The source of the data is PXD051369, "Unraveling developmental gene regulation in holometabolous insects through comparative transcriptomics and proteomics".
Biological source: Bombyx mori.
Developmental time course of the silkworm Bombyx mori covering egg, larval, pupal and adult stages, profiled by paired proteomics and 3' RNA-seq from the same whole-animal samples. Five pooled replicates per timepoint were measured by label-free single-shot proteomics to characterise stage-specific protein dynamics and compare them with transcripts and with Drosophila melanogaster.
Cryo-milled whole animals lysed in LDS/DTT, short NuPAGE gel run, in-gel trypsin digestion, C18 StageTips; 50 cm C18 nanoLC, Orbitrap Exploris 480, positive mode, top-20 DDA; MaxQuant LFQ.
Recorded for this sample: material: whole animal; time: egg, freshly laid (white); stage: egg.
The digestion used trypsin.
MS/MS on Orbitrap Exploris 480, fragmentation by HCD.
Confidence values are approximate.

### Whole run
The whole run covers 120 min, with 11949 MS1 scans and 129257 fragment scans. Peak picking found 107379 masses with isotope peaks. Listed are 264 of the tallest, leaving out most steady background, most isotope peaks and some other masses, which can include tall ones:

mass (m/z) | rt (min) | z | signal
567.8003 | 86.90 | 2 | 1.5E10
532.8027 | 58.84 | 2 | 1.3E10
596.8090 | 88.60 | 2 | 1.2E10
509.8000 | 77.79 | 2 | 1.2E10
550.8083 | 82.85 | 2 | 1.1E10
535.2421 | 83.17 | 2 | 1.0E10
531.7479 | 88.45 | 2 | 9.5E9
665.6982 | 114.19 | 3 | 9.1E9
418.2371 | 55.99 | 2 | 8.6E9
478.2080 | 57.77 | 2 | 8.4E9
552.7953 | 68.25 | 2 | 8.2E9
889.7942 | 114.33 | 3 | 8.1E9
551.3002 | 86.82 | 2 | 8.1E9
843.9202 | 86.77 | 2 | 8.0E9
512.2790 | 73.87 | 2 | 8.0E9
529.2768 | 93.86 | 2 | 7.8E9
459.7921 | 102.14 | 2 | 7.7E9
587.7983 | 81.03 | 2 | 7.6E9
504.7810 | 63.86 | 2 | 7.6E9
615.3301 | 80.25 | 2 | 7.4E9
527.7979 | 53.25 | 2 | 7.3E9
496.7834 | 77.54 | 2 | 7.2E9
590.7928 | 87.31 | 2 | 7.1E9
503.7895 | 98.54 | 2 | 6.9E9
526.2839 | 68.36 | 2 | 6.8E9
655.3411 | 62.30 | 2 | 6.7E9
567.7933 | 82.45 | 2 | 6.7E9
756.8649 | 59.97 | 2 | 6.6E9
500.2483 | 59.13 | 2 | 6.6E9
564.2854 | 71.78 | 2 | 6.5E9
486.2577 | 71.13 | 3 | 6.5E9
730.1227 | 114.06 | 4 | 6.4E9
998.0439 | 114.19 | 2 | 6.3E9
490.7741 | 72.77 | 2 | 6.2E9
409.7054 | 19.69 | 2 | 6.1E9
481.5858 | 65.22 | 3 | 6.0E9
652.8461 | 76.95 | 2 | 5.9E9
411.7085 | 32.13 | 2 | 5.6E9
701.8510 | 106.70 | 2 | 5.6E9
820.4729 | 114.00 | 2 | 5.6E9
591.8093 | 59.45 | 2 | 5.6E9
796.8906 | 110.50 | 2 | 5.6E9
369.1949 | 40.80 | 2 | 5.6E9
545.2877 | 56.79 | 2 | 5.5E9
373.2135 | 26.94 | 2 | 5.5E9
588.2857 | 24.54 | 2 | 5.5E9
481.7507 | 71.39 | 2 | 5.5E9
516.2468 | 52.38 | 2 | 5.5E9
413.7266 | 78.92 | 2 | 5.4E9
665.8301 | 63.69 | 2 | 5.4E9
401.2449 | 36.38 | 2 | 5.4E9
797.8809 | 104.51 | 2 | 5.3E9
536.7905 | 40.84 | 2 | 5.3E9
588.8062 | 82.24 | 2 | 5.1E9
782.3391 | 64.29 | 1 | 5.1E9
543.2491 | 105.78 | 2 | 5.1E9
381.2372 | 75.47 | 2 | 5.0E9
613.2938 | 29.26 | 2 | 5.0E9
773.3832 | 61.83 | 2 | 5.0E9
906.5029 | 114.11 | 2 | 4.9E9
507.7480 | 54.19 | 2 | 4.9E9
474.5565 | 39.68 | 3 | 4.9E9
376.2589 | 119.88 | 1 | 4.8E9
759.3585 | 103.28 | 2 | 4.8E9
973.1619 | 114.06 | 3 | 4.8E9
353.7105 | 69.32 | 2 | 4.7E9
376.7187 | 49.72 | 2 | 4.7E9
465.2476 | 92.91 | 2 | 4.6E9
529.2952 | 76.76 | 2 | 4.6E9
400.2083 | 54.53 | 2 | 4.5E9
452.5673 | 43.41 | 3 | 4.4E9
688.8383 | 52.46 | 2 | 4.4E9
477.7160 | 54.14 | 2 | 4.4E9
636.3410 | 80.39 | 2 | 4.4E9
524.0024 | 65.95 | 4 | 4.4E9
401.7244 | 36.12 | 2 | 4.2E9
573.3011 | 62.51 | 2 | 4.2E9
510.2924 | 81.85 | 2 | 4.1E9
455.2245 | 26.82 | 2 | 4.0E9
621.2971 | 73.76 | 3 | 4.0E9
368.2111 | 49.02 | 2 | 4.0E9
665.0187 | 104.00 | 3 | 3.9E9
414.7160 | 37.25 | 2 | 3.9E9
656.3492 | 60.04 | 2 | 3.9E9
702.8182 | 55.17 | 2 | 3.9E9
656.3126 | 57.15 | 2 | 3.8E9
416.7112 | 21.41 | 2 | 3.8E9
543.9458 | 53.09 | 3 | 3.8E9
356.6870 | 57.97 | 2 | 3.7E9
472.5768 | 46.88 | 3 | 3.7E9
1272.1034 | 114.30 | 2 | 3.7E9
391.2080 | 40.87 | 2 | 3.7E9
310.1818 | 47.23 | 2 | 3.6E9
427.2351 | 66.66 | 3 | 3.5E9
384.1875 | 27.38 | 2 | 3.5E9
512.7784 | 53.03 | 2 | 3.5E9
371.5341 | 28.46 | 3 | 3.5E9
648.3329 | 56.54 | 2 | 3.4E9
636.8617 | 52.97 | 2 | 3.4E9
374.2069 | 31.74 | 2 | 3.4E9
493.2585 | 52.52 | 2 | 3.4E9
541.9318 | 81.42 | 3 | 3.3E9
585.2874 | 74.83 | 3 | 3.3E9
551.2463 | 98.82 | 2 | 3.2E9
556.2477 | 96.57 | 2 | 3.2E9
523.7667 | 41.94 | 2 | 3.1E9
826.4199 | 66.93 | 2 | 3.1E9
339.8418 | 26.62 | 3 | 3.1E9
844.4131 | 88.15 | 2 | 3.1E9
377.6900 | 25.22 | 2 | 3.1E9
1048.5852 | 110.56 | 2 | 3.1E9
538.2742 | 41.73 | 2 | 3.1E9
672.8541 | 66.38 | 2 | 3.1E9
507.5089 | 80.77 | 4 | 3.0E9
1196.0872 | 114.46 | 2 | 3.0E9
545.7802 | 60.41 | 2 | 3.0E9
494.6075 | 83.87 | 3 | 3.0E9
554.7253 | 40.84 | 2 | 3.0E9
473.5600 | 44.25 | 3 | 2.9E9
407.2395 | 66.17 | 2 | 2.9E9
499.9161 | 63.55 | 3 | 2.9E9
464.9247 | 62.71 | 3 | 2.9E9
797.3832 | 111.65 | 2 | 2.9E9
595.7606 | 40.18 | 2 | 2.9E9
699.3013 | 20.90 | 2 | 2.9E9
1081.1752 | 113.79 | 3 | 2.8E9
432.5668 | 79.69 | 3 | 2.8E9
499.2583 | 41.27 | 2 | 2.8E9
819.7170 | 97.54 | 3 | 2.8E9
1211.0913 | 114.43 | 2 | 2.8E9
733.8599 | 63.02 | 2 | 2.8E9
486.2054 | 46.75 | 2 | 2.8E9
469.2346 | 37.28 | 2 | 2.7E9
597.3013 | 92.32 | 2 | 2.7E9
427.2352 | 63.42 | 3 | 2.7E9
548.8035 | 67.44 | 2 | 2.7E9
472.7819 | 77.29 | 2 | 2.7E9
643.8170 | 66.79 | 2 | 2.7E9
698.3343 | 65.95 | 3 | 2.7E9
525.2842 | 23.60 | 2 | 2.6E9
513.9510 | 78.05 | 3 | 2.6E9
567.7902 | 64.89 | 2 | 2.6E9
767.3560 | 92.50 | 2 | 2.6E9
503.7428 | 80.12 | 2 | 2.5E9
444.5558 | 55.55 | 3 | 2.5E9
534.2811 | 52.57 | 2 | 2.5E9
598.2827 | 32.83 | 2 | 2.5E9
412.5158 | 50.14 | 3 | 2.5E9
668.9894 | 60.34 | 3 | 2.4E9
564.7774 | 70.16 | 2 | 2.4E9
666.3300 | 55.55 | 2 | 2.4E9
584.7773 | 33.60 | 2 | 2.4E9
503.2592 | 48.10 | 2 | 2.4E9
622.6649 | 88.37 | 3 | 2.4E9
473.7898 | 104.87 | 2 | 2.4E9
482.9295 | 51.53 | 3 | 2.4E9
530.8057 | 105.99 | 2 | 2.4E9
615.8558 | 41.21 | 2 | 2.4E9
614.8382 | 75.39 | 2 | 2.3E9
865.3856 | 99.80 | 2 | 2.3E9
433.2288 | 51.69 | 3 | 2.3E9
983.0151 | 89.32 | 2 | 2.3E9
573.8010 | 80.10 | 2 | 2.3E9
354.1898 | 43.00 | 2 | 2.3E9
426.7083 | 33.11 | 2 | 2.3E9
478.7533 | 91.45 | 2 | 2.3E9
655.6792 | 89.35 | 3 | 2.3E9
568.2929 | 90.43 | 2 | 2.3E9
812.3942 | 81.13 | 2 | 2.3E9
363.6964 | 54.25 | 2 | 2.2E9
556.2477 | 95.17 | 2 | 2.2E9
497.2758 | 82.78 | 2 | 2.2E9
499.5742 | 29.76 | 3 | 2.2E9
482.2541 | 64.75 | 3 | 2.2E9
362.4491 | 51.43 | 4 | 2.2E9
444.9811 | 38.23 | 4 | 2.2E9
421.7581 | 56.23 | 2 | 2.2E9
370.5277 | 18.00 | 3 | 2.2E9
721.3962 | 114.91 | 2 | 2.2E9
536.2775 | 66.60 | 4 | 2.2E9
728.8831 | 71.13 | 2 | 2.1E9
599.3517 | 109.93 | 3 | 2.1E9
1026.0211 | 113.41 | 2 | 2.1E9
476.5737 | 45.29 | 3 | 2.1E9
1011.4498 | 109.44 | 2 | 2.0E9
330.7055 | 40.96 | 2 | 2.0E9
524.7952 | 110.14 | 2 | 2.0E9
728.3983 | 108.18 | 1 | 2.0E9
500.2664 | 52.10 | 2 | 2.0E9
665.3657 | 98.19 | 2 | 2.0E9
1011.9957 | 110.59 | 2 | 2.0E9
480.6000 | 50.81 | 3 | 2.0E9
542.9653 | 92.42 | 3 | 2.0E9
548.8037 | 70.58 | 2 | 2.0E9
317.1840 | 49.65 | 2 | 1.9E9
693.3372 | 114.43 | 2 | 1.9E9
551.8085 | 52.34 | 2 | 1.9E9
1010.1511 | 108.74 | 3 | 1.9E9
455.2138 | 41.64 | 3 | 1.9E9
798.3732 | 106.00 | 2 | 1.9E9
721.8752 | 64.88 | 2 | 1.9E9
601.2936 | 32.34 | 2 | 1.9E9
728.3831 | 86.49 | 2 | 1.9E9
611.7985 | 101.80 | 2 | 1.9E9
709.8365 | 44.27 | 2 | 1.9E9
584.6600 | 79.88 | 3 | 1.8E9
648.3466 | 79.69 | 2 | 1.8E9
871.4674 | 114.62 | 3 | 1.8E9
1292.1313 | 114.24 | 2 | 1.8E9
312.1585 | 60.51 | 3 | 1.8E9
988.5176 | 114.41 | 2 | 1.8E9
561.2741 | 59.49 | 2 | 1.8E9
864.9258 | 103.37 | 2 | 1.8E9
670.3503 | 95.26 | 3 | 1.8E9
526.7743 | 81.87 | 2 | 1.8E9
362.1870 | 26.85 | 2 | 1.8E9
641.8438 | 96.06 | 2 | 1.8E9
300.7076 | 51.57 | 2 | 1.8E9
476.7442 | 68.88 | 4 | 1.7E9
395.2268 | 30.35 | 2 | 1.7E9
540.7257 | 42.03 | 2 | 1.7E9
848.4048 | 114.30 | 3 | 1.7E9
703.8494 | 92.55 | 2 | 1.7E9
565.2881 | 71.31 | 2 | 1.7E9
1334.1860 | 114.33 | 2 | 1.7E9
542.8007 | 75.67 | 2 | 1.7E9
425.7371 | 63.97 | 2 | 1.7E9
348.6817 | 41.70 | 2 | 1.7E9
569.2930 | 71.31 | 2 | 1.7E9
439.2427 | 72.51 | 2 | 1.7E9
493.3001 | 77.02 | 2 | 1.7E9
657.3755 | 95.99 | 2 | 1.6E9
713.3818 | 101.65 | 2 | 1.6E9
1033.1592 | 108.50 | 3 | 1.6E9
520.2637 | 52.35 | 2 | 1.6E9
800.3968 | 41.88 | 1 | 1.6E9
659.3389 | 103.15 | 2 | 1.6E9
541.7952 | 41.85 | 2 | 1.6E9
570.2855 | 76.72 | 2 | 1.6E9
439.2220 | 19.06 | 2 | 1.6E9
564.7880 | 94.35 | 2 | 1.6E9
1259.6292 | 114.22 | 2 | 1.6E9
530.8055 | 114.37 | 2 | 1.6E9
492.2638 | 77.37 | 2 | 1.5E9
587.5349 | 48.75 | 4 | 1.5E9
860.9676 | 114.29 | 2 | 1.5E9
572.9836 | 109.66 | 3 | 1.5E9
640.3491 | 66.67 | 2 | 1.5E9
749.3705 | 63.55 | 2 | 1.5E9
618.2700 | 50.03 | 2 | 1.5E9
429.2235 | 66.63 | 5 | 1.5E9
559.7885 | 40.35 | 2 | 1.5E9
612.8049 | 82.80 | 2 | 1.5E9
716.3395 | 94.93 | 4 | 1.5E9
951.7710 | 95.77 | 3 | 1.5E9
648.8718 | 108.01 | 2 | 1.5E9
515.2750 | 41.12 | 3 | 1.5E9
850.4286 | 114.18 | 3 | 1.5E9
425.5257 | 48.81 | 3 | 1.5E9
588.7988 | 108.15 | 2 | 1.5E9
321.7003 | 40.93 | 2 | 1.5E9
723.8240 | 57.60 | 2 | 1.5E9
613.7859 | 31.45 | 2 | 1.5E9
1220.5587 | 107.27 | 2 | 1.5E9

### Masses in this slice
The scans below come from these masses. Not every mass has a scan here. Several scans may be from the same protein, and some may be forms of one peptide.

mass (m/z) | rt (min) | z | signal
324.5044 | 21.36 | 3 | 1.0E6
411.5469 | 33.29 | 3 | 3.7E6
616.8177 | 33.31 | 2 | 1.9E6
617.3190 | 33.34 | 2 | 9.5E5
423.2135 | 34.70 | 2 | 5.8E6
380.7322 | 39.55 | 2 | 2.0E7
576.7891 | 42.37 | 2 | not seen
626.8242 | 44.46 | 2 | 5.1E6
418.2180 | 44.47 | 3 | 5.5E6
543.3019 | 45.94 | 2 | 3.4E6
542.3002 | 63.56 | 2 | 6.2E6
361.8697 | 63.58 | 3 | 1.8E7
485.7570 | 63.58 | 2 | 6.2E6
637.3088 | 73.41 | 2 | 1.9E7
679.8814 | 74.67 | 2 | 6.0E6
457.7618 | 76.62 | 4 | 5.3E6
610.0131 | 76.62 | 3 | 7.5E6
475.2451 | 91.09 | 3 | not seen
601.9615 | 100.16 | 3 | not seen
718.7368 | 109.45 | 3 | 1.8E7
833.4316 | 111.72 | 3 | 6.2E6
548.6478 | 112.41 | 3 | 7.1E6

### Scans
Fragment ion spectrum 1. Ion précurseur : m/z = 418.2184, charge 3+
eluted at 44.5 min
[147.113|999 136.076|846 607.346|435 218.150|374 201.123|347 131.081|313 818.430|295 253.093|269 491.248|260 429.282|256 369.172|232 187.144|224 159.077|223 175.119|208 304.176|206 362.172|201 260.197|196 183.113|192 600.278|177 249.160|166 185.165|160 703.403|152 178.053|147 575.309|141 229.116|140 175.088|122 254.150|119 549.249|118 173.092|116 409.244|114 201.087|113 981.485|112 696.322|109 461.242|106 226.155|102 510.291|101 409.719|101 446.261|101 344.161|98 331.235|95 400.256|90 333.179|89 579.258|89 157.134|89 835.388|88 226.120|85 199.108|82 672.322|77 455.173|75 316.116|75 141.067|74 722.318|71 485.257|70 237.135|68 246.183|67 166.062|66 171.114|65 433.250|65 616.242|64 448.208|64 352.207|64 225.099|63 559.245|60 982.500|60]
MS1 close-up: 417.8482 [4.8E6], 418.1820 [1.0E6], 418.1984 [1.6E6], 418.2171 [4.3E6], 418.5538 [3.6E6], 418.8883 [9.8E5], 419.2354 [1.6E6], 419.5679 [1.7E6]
Possible identities:
- GTIYDKEDALK [99%]
Fragment ions:
147.113 → y1
136.076 → imm. Y
131.081 → a2
818.430 → y7
491.248 → y8++
159.077 → b2
260.197 → y2
703.403 → y6
575.309 → y5
254.150 → b3-H2O
981.485 → y8
409.719 → y7++
446.261 → y4
331.235 → y3
316.116 → internal-EDA
141.067 → b2-H2O
352.207 → y6++

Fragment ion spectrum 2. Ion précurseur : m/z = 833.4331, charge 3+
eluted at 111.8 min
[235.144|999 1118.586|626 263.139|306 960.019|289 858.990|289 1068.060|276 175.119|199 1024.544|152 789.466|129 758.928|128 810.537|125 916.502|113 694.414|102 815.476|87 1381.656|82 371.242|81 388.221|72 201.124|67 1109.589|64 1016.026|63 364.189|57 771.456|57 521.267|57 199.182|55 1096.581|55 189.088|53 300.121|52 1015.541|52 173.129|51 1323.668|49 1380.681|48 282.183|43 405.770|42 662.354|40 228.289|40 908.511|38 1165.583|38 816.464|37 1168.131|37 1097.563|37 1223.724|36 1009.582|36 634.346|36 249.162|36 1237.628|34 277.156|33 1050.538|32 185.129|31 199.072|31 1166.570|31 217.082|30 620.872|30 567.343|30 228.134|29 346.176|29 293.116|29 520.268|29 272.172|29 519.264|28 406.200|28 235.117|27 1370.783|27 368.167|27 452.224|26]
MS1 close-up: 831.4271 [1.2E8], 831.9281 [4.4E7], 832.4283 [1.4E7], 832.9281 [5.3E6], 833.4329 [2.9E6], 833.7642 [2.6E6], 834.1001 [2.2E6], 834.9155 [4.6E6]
Possible identities:
- YVTSESDSIEFTITDLIGRPVR [99%]
Fragment ions:
235.144 → a2
1118.586 → y20++
263.139 → b2
960.019 → y17++
858.990 → y15++
1068.060 → y19++
175.119 → y1
1024.544 → y18++
758.928 → y13++
810.537 → y7
916.502 → y16++
694.414 → y12++
815.476 → y14++
371.242 → y3
201.124 → internal-VT
1109.589 → y20-H2O++
1016.026 → y18-NH3++
364.189 → b3
189.088 → internal-TS
1015.541 → y18-H2O++
173.129 → internal-VT-CO
405.770 → y7++
1168.131 → y21++
1223.724 → y11-NH3
1009.582 → y9-NH3
199.072 → internal-SE-H2O
217.082 → internal-SE
620.872 → y11++
567.343 → y5-NH3
346.176 → b3-H2O
1370.783 → y12-NH3

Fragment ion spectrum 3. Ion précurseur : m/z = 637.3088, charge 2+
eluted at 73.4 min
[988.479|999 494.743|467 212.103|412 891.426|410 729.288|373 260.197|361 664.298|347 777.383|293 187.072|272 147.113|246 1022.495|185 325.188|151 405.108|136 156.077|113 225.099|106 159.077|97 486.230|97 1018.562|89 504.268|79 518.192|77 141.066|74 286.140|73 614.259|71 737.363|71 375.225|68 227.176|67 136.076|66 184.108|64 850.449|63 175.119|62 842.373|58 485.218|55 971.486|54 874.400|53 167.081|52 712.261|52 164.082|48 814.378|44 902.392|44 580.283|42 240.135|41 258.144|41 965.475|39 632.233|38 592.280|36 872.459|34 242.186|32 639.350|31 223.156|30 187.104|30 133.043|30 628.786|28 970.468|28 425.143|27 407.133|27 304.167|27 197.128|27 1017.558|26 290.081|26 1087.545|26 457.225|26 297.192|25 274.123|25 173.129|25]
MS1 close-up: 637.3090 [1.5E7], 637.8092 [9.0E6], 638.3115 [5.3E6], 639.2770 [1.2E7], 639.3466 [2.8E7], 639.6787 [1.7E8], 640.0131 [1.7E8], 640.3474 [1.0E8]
Possible identities:
- ADVPNIC[Carbamidomethyl]EDLK [99%]
Fragment ions:
988.479 → y8
494.743 → y8++
212.103 → internal-PN
891.426 → y7
729.288 → internal-PNIC[Carbamidomethyl]ED
260.197 → y2
664.298 → y5
777.383 → y6
187.072 → b2
147.113 → y1
325.188 → internal-PNI
405.108 → internal-C[Carbamidomethyl]ED
159.077 → a2
486.230 → y8-NH3++
504.268 → y4
518.192 → internal-IC[Carbamidomethyl]ED
286.140 → b3
614.259 → internal-PNIC[Carbamidomethyl]E
375.225 → y3
184.108 → internal-PN-CO
485.218 → internal-PNIC[Carbamidomethyl]
874.400 → y7-NH3
258.144 → a3
242.186 → y2-H2O
133.043 → imm. C(cam)
970.468 → y8-H2O
197.128 → internal-VP
290.081 → internal-C[Carbamidomethyl]E
1087.545 → y9
274.123 → internal-IC[Carbamidomethyl]

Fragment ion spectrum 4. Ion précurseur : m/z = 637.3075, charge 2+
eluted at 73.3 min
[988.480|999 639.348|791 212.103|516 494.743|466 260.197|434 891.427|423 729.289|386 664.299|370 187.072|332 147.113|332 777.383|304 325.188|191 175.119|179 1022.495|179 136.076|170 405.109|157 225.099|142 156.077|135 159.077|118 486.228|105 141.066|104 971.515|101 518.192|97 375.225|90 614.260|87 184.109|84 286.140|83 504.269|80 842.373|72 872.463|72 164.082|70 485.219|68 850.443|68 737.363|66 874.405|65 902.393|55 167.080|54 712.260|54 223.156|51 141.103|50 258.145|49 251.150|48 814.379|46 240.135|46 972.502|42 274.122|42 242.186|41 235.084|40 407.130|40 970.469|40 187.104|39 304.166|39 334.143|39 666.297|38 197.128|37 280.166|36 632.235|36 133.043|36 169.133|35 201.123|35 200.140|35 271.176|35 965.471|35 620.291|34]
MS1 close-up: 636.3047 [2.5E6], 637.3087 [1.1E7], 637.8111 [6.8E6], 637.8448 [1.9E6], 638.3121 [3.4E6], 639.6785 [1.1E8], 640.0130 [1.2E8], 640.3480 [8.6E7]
Same precursor as scan 3 and at about the same time. The peaks in common include that scan's y2, y3, y4, y5, y6, y7, y8 and y8++.
Possible identities:
- ADVPNIC[Carbamidomethyl]EDLK [99%]
Fragment ions:
988.480 → y8
212.103 → internal-PN
494.743 → y8++
260.197 → y2
891.427 → y7
729.289 → internal-PNIC[Carbamidomethyl]ED
664.299 → y5
187.072 → b2
147.113 → y1
777.383 → y6
325.188 → internal-PNI
405.109 → internal-C[Carbamidomethyl]ED
159.077 → a2
486.228 → y8-NH3++
518.192 → internal-IC[Carbamidomethyl]ED
375.225 → y3
614.260 → internal-PNIC[Carbamidomethyl]E
184.109 → internal-PN-CO
286.140 → b3
504.269 → y4
485.219 → internal-PNIC[Carbamidomethyl]
874.405 → y7-NH3
258.145 → a3
274.122 → internal-IC[Carbamidomethyl]
242.186 → y2-H2O
970.469 → y8-H2O
197.128 → internal-VP
133.043 → imm. C(cam)
169.133 → internal-VP-CO

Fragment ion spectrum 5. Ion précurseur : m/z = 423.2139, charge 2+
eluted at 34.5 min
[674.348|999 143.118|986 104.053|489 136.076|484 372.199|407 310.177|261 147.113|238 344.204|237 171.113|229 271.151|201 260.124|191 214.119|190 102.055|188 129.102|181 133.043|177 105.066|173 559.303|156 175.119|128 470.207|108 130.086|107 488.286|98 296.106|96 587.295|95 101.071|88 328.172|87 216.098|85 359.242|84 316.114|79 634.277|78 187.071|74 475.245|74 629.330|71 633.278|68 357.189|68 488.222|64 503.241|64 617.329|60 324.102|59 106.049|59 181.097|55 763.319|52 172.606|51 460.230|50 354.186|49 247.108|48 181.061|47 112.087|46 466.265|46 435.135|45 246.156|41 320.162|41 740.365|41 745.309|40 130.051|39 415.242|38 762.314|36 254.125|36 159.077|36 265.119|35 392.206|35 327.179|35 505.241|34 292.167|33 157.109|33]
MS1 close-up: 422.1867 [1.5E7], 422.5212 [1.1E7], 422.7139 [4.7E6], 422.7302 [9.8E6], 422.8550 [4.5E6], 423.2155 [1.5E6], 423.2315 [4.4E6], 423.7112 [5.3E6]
Possible identities:
- SQYGVYK isolated at M+1 [70%]
Fragment ions:
136.076 → imm. Y
310.177 → y2
147.113 → y1
129.102 → y1-H2O
130.086 → y1-NH3
101.071 → imm. Q
216.098 → b2
629.330 → y5
466.265 → y4
740.365 → y6-NH3
292.167 → y2-H2O

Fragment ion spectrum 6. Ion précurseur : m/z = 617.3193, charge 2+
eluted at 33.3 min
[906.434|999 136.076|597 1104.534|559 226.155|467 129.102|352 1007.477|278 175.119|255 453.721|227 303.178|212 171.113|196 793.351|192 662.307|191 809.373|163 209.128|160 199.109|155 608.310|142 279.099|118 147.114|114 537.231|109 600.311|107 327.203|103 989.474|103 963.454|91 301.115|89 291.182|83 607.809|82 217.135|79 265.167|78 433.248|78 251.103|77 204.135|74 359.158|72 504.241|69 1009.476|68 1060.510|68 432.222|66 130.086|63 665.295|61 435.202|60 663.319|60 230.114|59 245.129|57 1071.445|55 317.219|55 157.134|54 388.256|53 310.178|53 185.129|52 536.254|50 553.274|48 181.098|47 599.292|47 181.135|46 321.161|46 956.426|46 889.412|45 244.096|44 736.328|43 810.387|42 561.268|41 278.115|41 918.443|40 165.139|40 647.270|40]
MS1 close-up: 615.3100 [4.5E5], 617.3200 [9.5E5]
Possible identities:
- KPTPFTEEQR isolated at M+1 [99%]
Fragment ions:
906.434 → y7
1104.534 → y9
226.155 → b2
1007.477 → y8
175.119 → y1
453.721 → y7++
303.178 → y2
171.113 → internal-PT-CO
662.307 → y5
809.373 → y6
209.128 → b2-NH3
199.109 → internal-PT
608.310 → precursor-NH3++
327.203 → b3
989.474 → y8-H2O
607.809 → precursor-H2O++
217.135 → internal-PF-CO
504.241 → y8++
432.222 → y3
245.129 → internal-PF
310.178 → b3-NH3
181.098 → internal-PT-H2O
889.412 → y7-NH3
561.268 → y4

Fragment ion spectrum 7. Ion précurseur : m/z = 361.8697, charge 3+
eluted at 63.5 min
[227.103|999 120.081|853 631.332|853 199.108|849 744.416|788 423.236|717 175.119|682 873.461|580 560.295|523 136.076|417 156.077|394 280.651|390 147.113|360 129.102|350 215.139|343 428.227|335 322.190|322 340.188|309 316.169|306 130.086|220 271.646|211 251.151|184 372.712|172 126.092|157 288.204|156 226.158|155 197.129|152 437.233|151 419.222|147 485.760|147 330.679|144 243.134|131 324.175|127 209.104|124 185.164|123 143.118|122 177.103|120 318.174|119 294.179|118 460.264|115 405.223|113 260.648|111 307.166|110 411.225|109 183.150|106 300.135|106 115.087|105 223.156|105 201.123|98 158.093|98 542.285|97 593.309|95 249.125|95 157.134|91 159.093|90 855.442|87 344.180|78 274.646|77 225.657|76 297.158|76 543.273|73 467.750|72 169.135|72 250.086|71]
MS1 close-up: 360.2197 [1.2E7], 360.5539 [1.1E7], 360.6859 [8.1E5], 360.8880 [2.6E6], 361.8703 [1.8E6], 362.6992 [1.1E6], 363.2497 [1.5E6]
Possible identities:
- LPELAHTFR [99%]
Fragment ions:
227.103 → internal-PE
120.081 → imm. F
631.332 → y5
199.108 → internal-PE-CO
744.416 → y6
423.236 → y3
175.119 → y1
873.461 → y7
560.295 → y4
280.651 → y4++
215.139 → internal-EL-CO
428.227 → y7-H2O++
322.190 → y2
340.188 → b3
316.169 → y5++
271.646 → y4-H2O++
372.712 → y6++
437.233 → y7++
485.760 → y8++
243.134 → internal-EL
324.175 → y8+++
209.104 → internal-AH
405.223 → y3-H2O
307.166 → y5-H2O++
411.225 → internal-PELA
183.150 → a2
158.093 → y1-NH3
542.285 → y4-H2O
249.125 → internal-TF
855.442 → y7-H2O
543.273 → y4-NH3

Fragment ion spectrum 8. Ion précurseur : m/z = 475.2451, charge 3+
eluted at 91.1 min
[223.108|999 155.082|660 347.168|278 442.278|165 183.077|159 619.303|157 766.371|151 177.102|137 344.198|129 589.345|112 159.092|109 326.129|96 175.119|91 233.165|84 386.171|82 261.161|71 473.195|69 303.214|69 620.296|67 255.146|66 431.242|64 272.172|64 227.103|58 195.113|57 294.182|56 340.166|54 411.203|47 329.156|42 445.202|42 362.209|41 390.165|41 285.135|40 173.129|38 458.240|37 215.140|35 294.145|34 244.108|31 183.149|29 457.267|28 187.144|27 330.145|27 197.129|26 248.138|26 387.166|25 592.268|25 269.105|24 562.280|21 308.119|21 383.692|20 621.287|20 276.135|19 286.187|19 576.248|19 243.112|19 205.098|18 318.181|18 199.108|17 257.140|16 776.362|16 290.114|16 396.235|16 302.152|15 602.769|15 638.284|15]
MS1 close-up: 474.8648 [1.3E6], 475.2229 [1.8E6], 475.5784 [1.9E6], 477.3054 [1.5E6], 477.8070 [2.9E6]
Possible identities:
- MKPEYWFGIPR [90%]
Fragment ions:
442.278 → y4
589.345 → y5
159.092 → imm. W
175.119 → y1
255.146 → y2-NH3
272.172 → y2
340.166 → b3-NH3
243.112 → b2-NH3

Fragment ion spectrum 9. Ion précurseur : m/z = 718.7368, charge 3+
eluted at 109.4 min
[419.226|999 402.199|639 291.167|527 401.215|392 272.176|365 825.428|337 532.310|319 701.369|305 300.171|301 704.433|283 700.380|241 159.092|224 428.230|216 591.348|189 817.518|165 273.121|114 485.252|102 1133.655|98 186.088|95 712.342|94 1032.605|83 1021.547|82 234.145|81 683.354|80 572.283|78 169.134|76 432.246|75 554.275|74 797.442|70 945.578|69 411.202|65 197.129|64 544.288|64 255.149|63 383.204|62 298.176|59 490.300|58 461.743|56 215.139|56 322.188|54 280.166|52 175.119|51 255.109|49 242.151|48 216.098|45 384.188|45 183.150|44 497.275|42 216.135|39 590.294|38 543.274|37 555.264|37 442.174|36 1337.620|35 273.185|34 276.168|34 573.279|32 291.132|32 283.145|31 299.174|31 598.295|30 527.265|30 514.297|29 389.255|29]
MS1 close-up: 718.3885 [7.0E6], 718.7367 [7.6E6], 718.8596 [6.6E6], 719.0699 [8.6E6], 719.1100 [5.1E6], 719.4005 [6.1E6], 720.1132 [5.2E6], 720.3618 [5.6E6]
Possible identities:
- ALHFEGGLPVTSQLLTTITR [99%]
Fragment ions:
825.428 → b8
704.433 → y6
591.348 → y5
817.518 → y7
1133.655 → y10
712.342 → b7
1032.605 → y9
1021.547 → b10
945.578 → y8
298.176 → internal-PVT
490.300 → y4
461.743 → b9++
322.188 → b3
280.166 → internal-PVT-H2O
175.119 → y1
276.168 → y2
598.295 → b5
527.265 → internal-LHFE
389.255 → y3

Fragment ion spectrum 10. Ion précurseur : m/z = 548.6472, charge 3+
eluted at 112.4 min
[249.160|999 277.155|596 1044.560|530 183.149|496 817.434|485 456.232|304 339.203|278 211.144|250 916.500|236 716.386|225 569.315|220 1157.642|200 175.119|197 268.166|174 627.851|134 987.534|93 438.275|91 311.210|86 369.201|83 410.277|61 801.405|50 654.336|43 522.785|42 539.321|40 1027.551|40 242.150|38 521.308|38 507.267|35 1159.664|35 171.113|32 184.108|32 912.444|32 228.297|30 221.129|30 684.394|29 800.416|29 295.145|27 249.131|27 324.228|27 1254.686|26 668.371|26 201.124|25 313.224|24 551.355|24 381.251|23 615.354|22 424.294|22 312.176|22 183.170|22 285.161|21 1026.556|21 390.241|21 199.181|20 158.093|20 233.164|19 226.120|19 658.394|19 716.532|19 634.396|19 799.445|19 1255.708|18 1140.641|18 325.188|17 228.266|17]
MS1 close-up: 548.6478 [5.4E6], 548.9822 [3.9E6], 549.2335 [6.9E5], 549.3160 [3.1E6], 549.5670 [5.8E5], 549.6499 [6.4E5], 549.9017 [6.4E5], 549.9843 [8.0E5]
Possible identities:
- YLLPLGAVTFLSGHR [99%]
Fragment ions:
249.160 → a2
277.155 → b2
1044.560 → y10
183.149 → internal-LP-CO
817.434 → y7
456.232 → y4
339.203 → internal-PLGA
211.144 → internal-LP
916.500 → y8
716.386 → y6
569.315 → y5
1157.642 → y11
175.119 → y1
268.166 → internal-PLG
627.851 → y12++
987.534 → y9
438.275 → internal-PLGAV
369.201 → y3
522.785 → y10++
539.321 → internal-PLGAVT
242.150 → internal-LGA
171.113 → internal-LG
684.394 → y13++
324.228 → internal-LLP
1254.686 → y12
201.124 → internal-VT
381.251 → internal-LPLG
312.176 → y2
285.161 → y5++
1026.556 → y10-H2O
390.241 → b3
158.093 → y1-NH3

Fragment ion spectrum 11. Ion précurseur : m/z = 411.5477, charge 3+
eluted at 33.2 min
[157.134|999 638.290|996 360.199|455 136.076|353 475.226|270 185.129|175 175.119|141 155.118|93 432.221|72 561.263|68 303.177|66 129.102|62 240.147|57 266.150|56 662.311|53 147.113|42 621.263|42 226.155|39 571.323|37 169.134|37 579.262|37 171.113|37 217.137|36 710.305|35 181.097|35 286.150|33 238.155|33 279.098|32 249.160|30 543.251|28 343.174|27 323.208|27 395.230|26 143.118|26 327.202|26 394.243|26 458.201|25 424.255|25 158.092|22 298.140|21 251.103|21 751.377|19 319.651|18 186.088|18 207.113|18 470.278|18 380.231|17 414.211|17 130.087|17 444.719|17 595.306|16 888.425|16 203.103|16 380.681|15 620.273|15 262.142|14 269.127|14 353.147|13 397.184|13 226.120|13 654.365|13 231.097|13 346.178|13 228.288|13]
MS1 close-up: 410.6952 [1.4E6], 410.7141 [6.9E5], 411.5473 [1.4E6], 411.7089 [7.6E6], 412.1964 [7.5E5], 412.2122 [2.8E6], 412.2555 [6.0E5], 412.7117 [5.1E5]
Possible identities:
- KPTPFTEEQR [90%]
Fragment ions:
175.119 → y1
432.221 → y3
561.263 → y4
303.177 → y2
662.311 → y5
226.155 → b2
571.323 → b5
286.150 → y2-NH3
543.251 → y4-H2O
327.202 → b3
424.255 → b4
158.092 → y1-NH3
414.211 → y3-H2O
888.425 → y7-H2O
654.365 → b6-H2O
Likely co-fragmented peptide: AIYDGQR, 2+, precursor 411.71. Ions: b2 185.129, y3 360.199, y4 475.226, y5 638.290, y6 751.377

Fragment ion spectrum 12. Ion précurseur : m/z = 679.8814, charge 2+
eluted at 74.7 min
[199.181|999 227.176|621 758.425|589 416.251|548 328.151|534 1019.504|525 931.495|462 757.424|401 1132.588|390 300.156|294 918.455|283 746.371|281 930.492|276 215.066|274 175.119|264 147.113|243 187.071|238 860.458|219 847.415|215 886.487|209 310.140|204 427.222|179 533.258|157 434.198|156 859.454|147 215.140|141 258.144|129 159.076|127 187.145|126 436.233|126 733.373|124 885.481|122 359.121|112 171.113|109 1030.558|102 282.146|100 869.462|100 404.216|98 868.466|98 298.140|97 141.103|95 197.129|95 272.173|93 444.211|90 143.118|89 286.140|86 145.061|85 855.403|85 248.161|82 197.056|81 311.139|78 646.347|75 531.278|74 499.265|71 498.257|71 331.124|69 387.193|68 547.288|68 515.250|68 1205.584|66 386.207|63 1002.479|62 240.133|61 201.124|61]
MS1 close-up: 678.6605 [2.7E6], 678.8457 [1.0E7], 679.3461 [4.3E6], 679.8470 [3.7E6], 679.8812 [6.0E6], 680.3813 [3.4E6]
Possible identities:
- LIITANSLEQEK [99%]
Fragment ions:
199.181 → a2
227.176 → b2
1019.504 → y9
1132.588 → y10
918.455 → y8
147.113 → y1
847.415 → y7
533.258 → y4
258.144 → y2-H2O
733.373 → y6
404.216 → y3
444.211 → internal-NSLE
646.347 → y5
387.193 → y3-NH3
515.250 → y4-H2O
386.207 → y3-H2O
1002.479 → y9-NH3

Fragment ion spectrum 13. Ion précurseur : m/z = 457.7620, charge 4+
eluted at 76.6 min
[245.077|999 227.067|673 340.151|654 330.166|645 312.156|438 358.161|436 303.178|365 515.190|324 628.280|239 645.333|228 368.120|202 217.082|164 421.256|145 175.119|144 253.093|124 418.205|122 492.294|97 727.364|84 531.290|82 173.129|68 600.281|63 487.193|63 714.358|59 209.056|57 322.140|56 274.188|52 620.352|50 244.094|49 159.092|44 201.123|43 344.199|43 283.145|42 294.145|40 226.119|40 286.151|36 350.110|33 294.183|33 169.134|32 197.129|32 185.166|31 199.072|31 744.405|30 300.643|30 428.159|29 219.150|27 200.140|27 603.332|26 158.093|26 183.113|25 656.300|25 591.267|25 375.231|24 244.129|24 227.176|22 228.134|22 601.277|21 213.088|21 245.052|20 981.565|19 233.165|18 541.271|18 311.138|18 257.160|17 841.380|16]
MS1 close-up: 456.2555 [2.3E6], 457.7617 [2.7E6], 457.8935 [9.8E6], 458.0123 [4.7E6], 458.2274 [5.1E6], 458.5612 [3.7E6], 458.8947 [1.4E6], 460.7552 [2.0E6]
Possible identities:
- DKWNKPVLVQQAFVR [90%]
Fragment ions:
421.256 → y3
175.119 → y1
492.294 → y4
274.188 → y2
620.352 → y5
159.092 → imm. W
226.119 → b2-H2O
603.332 → y5-NH3
158.093 → y1-NH3
244.129 → b2
257.160 → y2-NH3

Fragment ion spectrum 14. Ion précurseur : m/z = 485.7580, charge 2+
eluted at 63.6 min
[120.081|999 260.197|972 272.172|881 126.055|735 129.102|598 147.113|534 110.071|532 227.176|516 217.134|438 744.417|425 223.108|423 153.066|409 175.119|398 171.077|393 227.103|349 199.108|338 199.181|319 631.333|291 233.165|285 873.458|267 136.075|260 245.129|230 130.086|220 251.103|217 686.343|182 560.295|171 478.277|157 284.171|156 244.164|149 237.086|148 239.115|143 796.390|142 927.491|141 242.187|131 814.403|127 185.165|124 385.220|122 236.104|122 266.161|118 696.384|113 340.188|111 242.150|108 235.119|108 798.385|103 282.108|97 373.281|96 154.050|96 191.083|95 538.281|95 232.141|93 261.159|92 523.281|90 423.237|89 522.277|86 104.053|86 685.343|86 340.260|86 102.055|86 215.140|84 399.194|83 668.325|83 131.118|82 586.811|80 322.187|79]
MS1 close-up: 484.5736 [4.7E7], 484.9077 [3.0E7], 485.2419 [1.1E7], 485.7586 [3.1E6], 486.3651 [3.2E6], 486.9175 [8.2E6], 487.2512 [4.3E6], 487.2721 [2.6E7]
Compared with scan 7, the neutral mass is about 113.09 Da lighter. The two peak together, so the shorter may have broken off the longer in the ion source. The peaks in common include that scan's y1, y2, y3, y4, y5, y6 and y7. Shifted by that mass: scan 7's b3 to 227.103 (b2 here).
Possible identities:
- PELAHTFR [99%]
Fragment ions:
120.081 → imm. F
110.071 → imm. H
744.417 → y6
175.119 → y1
227.103 → b2
199.108 → a2
631.333 → y5
873.458 → y7
560.295 → y4
340.188 → b3
423.237 → y3
102.055 → imm. E
322.187 → y2

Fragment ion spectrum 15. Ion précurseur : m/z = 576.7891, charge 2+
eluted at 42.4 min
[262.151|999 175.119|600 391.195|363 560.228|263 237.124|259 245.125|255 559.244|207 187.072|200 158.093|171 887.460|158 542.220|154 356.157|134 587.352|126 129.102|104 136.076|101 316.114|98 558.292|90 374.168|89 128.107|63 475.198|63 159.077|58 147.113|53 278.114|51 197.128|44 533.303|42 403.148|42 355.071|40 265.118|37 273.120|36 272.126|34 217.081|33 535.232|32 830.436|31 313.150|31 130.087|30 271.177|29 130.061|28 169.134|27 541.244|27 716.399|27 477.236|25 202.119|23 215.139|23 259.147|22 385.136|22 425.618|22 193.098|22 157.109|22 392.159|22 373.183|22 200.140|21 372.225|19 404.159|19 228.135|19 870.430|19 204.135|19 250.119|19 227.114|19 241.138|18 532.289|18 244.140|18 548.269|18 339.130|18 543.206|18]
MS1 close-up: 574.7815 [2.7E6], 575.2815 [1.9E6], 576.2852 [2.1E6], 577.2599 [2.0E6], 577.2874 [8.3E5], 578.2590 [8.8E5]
Possible identities:
- TYGNEPLTTR isolated at M+1 [99%]
Fragment ions:
175.119 → y1
237.124 → a2
158.093 → y1-NH3
887.460 → y8
587.352 → y5
136.076 → imm. Y
265.118 → b2
830.436 → y7
716.399 → y6
157.109 → y1-H2O
870.430 → y8-NH3

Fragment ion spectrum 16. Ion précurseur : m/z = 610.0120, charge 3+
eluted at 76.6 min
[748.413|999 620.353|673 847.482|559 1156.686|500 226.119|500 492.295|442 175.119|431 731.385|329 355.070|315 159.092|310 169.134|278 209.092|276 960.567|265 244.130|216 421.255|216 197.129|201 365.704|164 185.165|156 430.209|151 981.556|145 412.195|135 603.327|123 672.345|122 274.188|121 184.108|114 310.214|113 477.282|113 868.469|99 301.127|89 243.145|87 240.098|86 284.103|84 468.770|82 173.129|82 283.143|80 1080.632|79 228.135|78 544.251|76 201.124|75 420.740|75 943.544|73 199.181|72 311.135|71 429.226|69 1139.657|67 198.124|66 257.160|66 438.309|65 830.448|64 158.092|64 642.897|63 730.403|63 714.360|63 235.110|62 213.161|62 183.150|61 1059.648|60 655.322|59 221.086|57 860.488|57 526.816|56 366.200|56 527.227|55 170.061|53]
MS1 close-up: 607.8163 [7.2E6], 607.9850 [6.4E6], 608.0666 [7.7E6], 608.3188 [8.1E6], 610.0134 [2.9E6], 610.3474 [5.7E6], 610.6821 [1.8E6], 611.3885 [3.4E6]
The same neutral mass as scan 13, in a different charge state and at about the same time. Recurring here: that scan's b2, y1, y2, y3, y4 and y5.
Possible identities:
- DKWNKPVLVQQAFVR [99%]
Fragment ions:
748.413 → y6
620.353 → y5
847.482 → y7
1156.686 → y10
226.119 → b2-H2O
492.295 → y4
175.119 → y1
731.385 → y6-NH3
159.092 → imm. W
169.134 → internal-PV-CO
960.567 → y8
244.130 → b2
421.255 → y3
197.129 → internal-PV
185.165 → internal-VL-CO
430.209 → b3
981.556 → b8
412.195 → b3-H2O
603.327 → y5-NH3
672.345 → b5
274.188 → y2
310.214 → internal-PVL
868.469 → b7
243.145 → internal-NK
1080.632 → b9
228.135 → internal-VQ
544.251 → b4
943.544 → y8-NH3
429.226 → internal-KWN
1139.657 → y10-NH3
257.160 → y2-NH3
438.309 → internal-KPVL
830.448 → y7-NH3
158.092 → y1-NH3
642.897 → y11++
213.161 → internal-VL
655.322 → b5-NH3
366.200 → y6-NH3++
527.227 → b4-NH3

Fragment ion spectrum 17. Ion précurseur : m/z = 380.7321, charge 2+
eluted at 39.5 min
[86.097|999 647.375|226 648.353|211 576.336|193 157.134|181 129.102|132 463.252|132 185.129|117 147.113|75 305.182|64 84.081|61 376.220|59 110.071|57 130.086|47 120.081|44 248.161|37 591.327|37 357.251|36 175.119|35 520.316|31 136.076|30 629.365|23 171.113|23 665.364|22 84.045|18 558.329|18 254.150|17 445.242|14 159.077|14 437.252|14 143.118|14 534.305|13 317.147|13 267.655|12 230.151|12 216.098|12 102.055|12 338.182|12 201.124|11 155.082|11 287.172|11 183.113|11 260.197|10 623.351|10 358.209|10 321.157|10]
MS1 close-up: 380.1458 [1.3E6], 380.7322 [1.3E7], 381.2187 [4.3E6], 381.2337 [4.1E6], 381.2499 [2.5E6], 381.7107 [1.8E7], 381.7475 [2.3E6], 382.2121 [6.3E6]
Possible identities:
- IALSAGTK [99%]
Fragment ions:
86.097 → imm. L/I
647.375 → y7
576.336 → y6
157.134 → a2
129.102 → y1-H2O
463.252 → y5
185.129 → b2
147.113 → y1
305.182 → y3
84.081 → imm. K-NH3
376.220 → y4
130.086 → y1-NH3
248.161 → y2
629.365 → y7-H2O
558.329 → y6-H2O
445.242 → y5-H2O
159.077 → internal-SA
317.147 → internal-SAGT
230.151 → y2-H2O
216.098 → internal-SAG
201.124 → internal-LS
287.172 → y3-H2O
183.113 → internal-LS-H2O
358.209 → y4-H2O

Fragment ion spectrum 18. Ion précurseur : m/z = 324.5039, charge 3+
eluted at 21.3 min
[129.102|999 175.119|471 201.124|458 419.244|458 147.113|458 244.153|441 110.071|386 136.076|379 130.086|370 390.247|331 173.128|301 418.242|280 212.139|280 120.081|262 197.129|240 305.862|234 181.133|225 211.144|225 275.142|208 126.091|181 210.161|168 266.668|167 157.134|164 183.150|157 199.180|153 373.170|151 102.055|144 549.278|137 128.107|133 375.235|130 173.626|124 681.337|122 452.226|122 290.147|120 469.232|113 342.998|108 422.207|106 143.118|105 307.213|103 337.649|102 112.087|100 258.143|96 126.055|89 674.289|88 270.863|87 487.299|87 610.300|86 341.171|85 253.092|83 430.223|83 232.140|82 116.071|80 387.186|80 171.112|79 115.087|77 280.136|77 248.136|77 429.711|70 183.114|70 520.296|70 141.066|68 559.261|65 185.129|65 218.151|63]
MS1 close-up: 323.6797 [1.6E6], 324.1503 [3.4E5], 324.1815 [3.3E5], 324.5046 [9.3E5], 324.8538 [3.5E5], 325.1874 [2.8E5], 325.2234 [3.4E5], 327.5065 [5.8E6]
Possible identities:
- LLADHM[Oxidation]QK [99%]
Fragment ions:
129.102 → y1-H2O
147.113 → y1
110.071 → imm. H
130.086 → y1-NH3
199.180 → a2
373.170 → y6++
422.207 → y3
337.649 → y5++
258.143 → y2-NH3
674.289 → y5
341.171 → y6-CH4SO++
280.136 → y4++
248.136 → y4-CH4SO++
429.711 → y7++
559.261 → y4

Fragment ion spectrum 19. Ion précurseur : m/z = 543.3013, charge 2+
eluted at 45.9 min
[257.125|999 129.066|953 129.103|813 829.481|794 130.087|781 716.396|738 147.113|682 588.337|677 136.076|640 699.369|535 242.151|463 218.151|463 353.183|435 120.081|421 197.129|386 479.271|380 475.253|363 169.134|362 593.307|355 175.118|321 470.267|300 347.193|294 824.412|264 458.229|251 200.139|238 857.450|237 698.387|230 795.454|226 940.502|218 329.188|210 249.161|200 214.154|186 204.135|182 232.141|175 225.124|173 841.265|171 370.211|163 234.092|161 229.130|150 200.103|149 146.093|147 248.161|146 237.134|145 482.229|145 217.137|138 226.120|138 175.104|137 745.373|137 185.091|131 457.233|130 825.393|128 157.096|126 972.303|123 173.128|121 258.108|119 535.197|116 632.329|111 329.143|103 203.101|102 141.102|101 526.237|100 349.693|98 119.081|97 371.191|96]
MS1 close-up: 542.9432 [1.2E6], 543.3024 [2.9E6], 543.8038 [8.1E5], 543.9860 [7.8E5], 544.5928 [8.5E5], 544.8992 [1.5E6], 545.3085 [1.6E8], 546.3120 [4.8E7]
Possible identities:
- GAQIQLQEAK [99%]
Fragment ions:
257.125 → b3
129.066 → b2
129.103 → y1-H2O
829.481 → y7
130.087 → y1-NH3
716.396 → y6
147.113 → y1
588.337 → y5
699.369 → y6-NH3
242.151 → internal-QI
218.151 → y2
353.183 → b4-NH3
479.271 → y8++
475.253 → y4
470.267 → y8-H2O++
347.193 → y3
458.229 → y4-NH3
200.139 → y2-H2O
698.387 → y6-H2O
214.154 → internal-QI-CO
370.211 → b4
229.130 → a3
200.103 → internal-AQ
258.108 → internal-QE
349.693 → y6-H2O++
371.191 → internal-LQE

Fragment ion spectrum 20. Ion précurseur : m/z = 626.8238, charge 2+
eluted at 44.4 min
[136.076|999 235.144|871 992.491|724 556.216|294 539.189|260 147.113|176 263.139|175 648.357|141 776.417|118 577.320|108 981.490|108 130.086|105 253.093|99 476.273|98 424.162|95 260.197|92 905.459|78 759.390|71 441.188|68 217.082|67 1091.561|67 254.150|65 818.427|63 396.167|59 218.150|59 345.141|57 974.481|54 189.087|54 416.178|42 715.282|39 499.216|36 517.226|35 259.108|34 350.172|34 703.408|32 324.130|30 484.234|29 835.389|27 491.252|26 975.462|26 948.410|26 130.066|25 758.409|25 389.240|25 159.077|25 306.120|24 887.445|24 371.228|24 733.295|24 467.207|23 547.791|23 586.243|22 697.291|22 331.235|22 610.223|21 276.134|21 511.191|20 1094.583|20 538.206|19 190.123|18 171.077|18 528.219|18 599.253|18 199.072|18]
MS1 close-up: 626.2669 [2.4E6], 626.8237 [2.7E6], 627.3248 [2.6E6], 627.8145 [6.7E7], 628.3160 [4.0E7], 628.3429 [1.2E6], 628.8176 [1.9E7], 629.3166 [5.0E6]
Same neutral mass as scan 1, in a different charge state and at about the same time. Shared peaks include that scan's b2, y1, y2, y3, y7, y8 and y8++.
Possible identities:
- GTIYDKEDALK [99%]
Fragment ions:
136.076 → imm. Y
147.113 → y1
981.490 → y8
130.086 → y1-NH3
260.197 → y2
254.150 → b3-H2O
818.427 → y7
491.252 → y8++
159.077 → b2
547.791 → y9++
331.235 → y3
1094.583 → y9
Likely co-fragmented peptide: YVSEQATSELK, 2+, precursor 627.81. Ions: b2 263.139, b3 350.172, y3 389.240, y4 476.273, y5 577.320, y6 648.357, y7 776.417, y8 905.459, y9 992.491, y10 1091.561

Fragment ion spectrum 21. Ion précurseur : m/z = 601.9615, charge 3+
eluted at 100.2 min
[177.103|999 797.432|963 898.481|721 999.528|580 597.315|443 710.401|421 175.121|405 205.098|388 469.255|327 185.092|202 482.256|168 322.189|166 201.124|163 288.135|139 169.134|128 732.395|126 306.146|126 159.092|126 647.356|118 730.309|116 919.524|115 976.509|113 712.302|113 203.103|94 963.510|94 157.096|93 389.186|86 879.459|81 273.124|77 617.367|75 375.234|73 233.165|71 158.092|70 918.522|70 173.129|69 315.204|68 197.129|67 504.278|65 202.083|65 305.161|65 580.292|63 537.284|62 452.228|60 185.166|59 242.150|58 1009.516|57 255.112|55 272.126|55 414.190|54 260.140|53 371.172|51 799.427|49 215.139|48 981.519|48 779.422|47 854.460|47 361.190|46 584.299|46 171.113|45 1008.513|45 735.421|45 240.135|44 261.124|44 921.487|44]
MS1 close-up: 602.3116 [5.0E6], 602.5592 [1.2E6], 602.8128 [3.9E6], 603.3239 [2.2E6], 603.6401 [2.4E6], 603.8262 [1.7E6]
Possible identities:
- SVDHGFSPPFDLESLR isolated at M+1 [90%]
Fragment ions:
175.121 → y1
732.395 → y6
730.309 → b7
976.509 → y8
712.302 → b7-H2O
879.459 → y7
617.367 → y5
375.234 → y3
158.092 → y1-NH3
504.278 → y4
537.284 → y9++
414.190 → b8++

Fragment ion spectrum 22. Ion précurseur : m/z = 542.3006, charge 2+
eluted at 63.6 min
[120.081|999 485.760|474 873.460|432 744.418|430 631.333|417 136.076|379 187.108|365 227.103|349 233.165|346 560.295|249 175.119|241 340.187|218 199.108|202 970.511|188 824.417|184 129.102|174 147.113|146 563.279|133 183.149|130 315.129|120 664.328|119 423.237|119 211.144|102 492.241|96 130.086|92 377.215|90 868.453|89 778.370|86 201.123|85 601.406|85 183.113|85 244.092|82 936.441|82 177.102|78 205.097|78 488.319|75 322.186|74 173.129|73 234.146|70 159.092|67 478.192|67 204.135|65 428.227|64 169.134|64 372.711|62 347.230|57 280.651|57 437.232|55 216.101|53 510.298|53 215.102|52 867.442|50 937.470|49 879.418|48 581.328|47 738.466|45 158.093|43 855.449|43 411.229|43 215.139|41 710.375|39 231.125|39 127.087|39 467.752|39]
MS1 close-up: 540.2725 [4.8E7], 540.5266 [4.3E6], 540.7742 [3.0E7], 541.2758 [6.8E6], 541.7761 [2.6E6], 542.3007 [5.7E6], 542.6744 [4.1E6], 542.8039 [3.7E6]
Same neutral mass as scan 7, at another charge and at about the same time. Shared peaks include that scan's y4, y4++, y5, y6, y6++, y7, y7++ and y8++.
Possible identities:
- LPELAHTFR [99%]
Fragment ions:
120.081 → imm. F
485.760 → y8++
873.460 → y7
744.418 → y6
631.333 → y5
227.103 → internal-PE
560.295 → y4
175.119 → y1
340.187 → b3
199.108 → internal-PE-CO
970.511 → y8
183.149 → a2
423.237 → y3
211.144 → b2
322.186 → y2
428.227 → y7-H2O++
372.711 → y6++
280.651 → y4++
437.232 → y7++
158.093 → y1-NH3
855.449 → y7-H2O
Likely co-fragmented peptide: FINEAYLSK, 2+, precursor 542.79. Ions: y1 147.113, y2 234.146, y3 347.230, y5 581.328, y6 710.375, y7 824.417

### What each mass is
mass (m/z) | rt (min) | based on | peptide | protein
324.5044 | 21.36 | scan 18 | LLADHM[Oxidation]QK | Dolichyl-diphosphooligosaccharide--protein glycosyltransferase subunit 2 (A0A8R2AKK8)
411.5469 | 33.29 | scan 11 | KPTPFTEEQR | Dolichyl-diphosphooligosaccharide--protein glycosyltransferase subunit 2 (A0A8R2AKK8)
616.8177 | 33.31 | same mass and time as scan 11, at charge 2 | KPTPFTEEQR | Dolichyl-diphosphooligosaccharide--protein glycosyltransferase subunit 2 (A0A8R2AKK8)
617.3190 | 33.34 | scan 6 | KPTPFTEEQR isolated at M+1 | Dolichyl-diphosphooligosaccharide--protein glycosyltransferase subunit 2 (A0A8R2AKK8)
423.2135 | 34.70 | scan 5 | SQYGVYK isolated at M+1 (uncertain) | Dolichyl-diphosphooligosaccharide--protein glycosyltransferase subunit 2 (A0A8R2AKK8), if the peptide is right
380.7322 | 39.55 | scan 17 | IALSAGTK | Dolichyl-diphosphooligosaccharide--protein glycosyltransferase subunit 2 (A0A8R2AKK8)
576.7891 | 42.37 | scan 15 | TYGNEPLTTR isolated at M+1 | Oxidation resistance protein 1 (A0A8R2R4I4)
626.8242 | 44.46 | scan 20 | GTIYDKEDALK | Dolichyl-diphosphooligosaccharide--protein glycosyltransferase subunit 2 (A0A8R2AKK8)
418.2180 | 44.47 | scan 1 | GTIYDKEDALK | Dolichyl-diphosphooligosaccharide--protein glycosyltransferase subunit 2 (A0A8R2AKK8)
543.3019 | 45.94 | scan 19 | GAQIQLQEAK | Uncharacterized protein (A0A8R2HRL1)
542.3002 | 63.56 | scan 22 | LPELAHTFR | Dolichyl-diphosphooligosaccharide--protein glycosyltransferase subunit 2 (A0A8R2AKK8)
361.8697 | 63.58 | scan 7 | LPELAHTFR | Dolichyl-diphosphooligosaccharide--protein glycosyltransferase subunit 2 (A0A8R2AKK8)
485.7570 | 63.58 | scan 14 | PELAHTFR | Dolichyl-diphosphooligosaccharide--protein glycosyltransferase subunit 2 (A0A8R2AKK8)
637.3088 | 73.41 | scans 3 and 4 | ADVPNIC[Carbamidomethyl]EDLK | Dolichyl-diphosphooligosaccharide--protein glycosyltransferase subunit 2 (A0A8R2AKK8)
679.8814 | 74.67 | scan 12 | LIITANSLEQEK | Uncharacterized protein (A0A8R2HRL1)
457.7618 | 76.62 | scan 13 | DKWNKPVLVQQAFVR | Dolichyl-diphosphooligosaccharide--protein glycosyltransferase subunit 2 (A0A8R2AKK8)
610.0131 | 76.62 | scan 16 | DKWNKPVLVQQAFVR | Dolichyl-diphosphooligosaccharide--protein glycosyltransferase subunit 2 (A0A8R2AKK8)
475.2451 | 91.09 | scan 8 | MKPEYWFGIPR | Oxidation resistance protein 1 (A0A8R2R4I4)
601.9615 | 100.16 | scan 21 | SVDHGFSPPFDLESLR isolated at M+1 | Oxidation resistance protein 1 (A0A8R2R4I4)
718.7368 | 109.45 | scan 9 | ALHFEGGLPVTSQLLTTITR | Dolichyl-diphosphooligosaccharide--protein glycosyltransferase subunit 2 (A0A8R2AKK8)
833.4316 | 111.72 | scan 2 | YVTSESDSIEFTITDLIGRPVR | Dolichyl-diphosphooligosaccharide--protein glycosyltransferase subunit 2 (A0A8R2AKK8)
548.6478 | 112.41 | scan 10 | YLLPLGAVTFLSGHR | Dolichyl-diphosphooligosaccharide--protein glycosyltransferase subunit 2 (A0A8R2AKK8)

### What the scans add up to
- Scans 1, 2, 3, 4, 6, 7, 9, 10, 11, 13, 14, 16, 17, 18, 20 and 22: 11 peptides of Dolichyl-diphosphooligosaccharide--protein glycosyltransferase subunit 2 (A0A8R2AKK8). These scans cover residues 60-70, 133-143, 192-211, 218-227, 273-294, 346-353, 398-405, 414-428, 516-524 and 598-612 of its 624 residues. Scan 5 may belong here too.
- Scans 8, 15 and 21: 3 peptides of Oxidation resistance protein 1 (100271726, A0A8R2R4I4). These scans cover residues 210-225, 888-898 and 1210-1219 of its 1233 residues.
- Scans 12 and 19: 2 peptides of Uncharacterized protein (A0A8R2HRL1). These scans cover residues 268-277 and 301-312 of its 486 residues.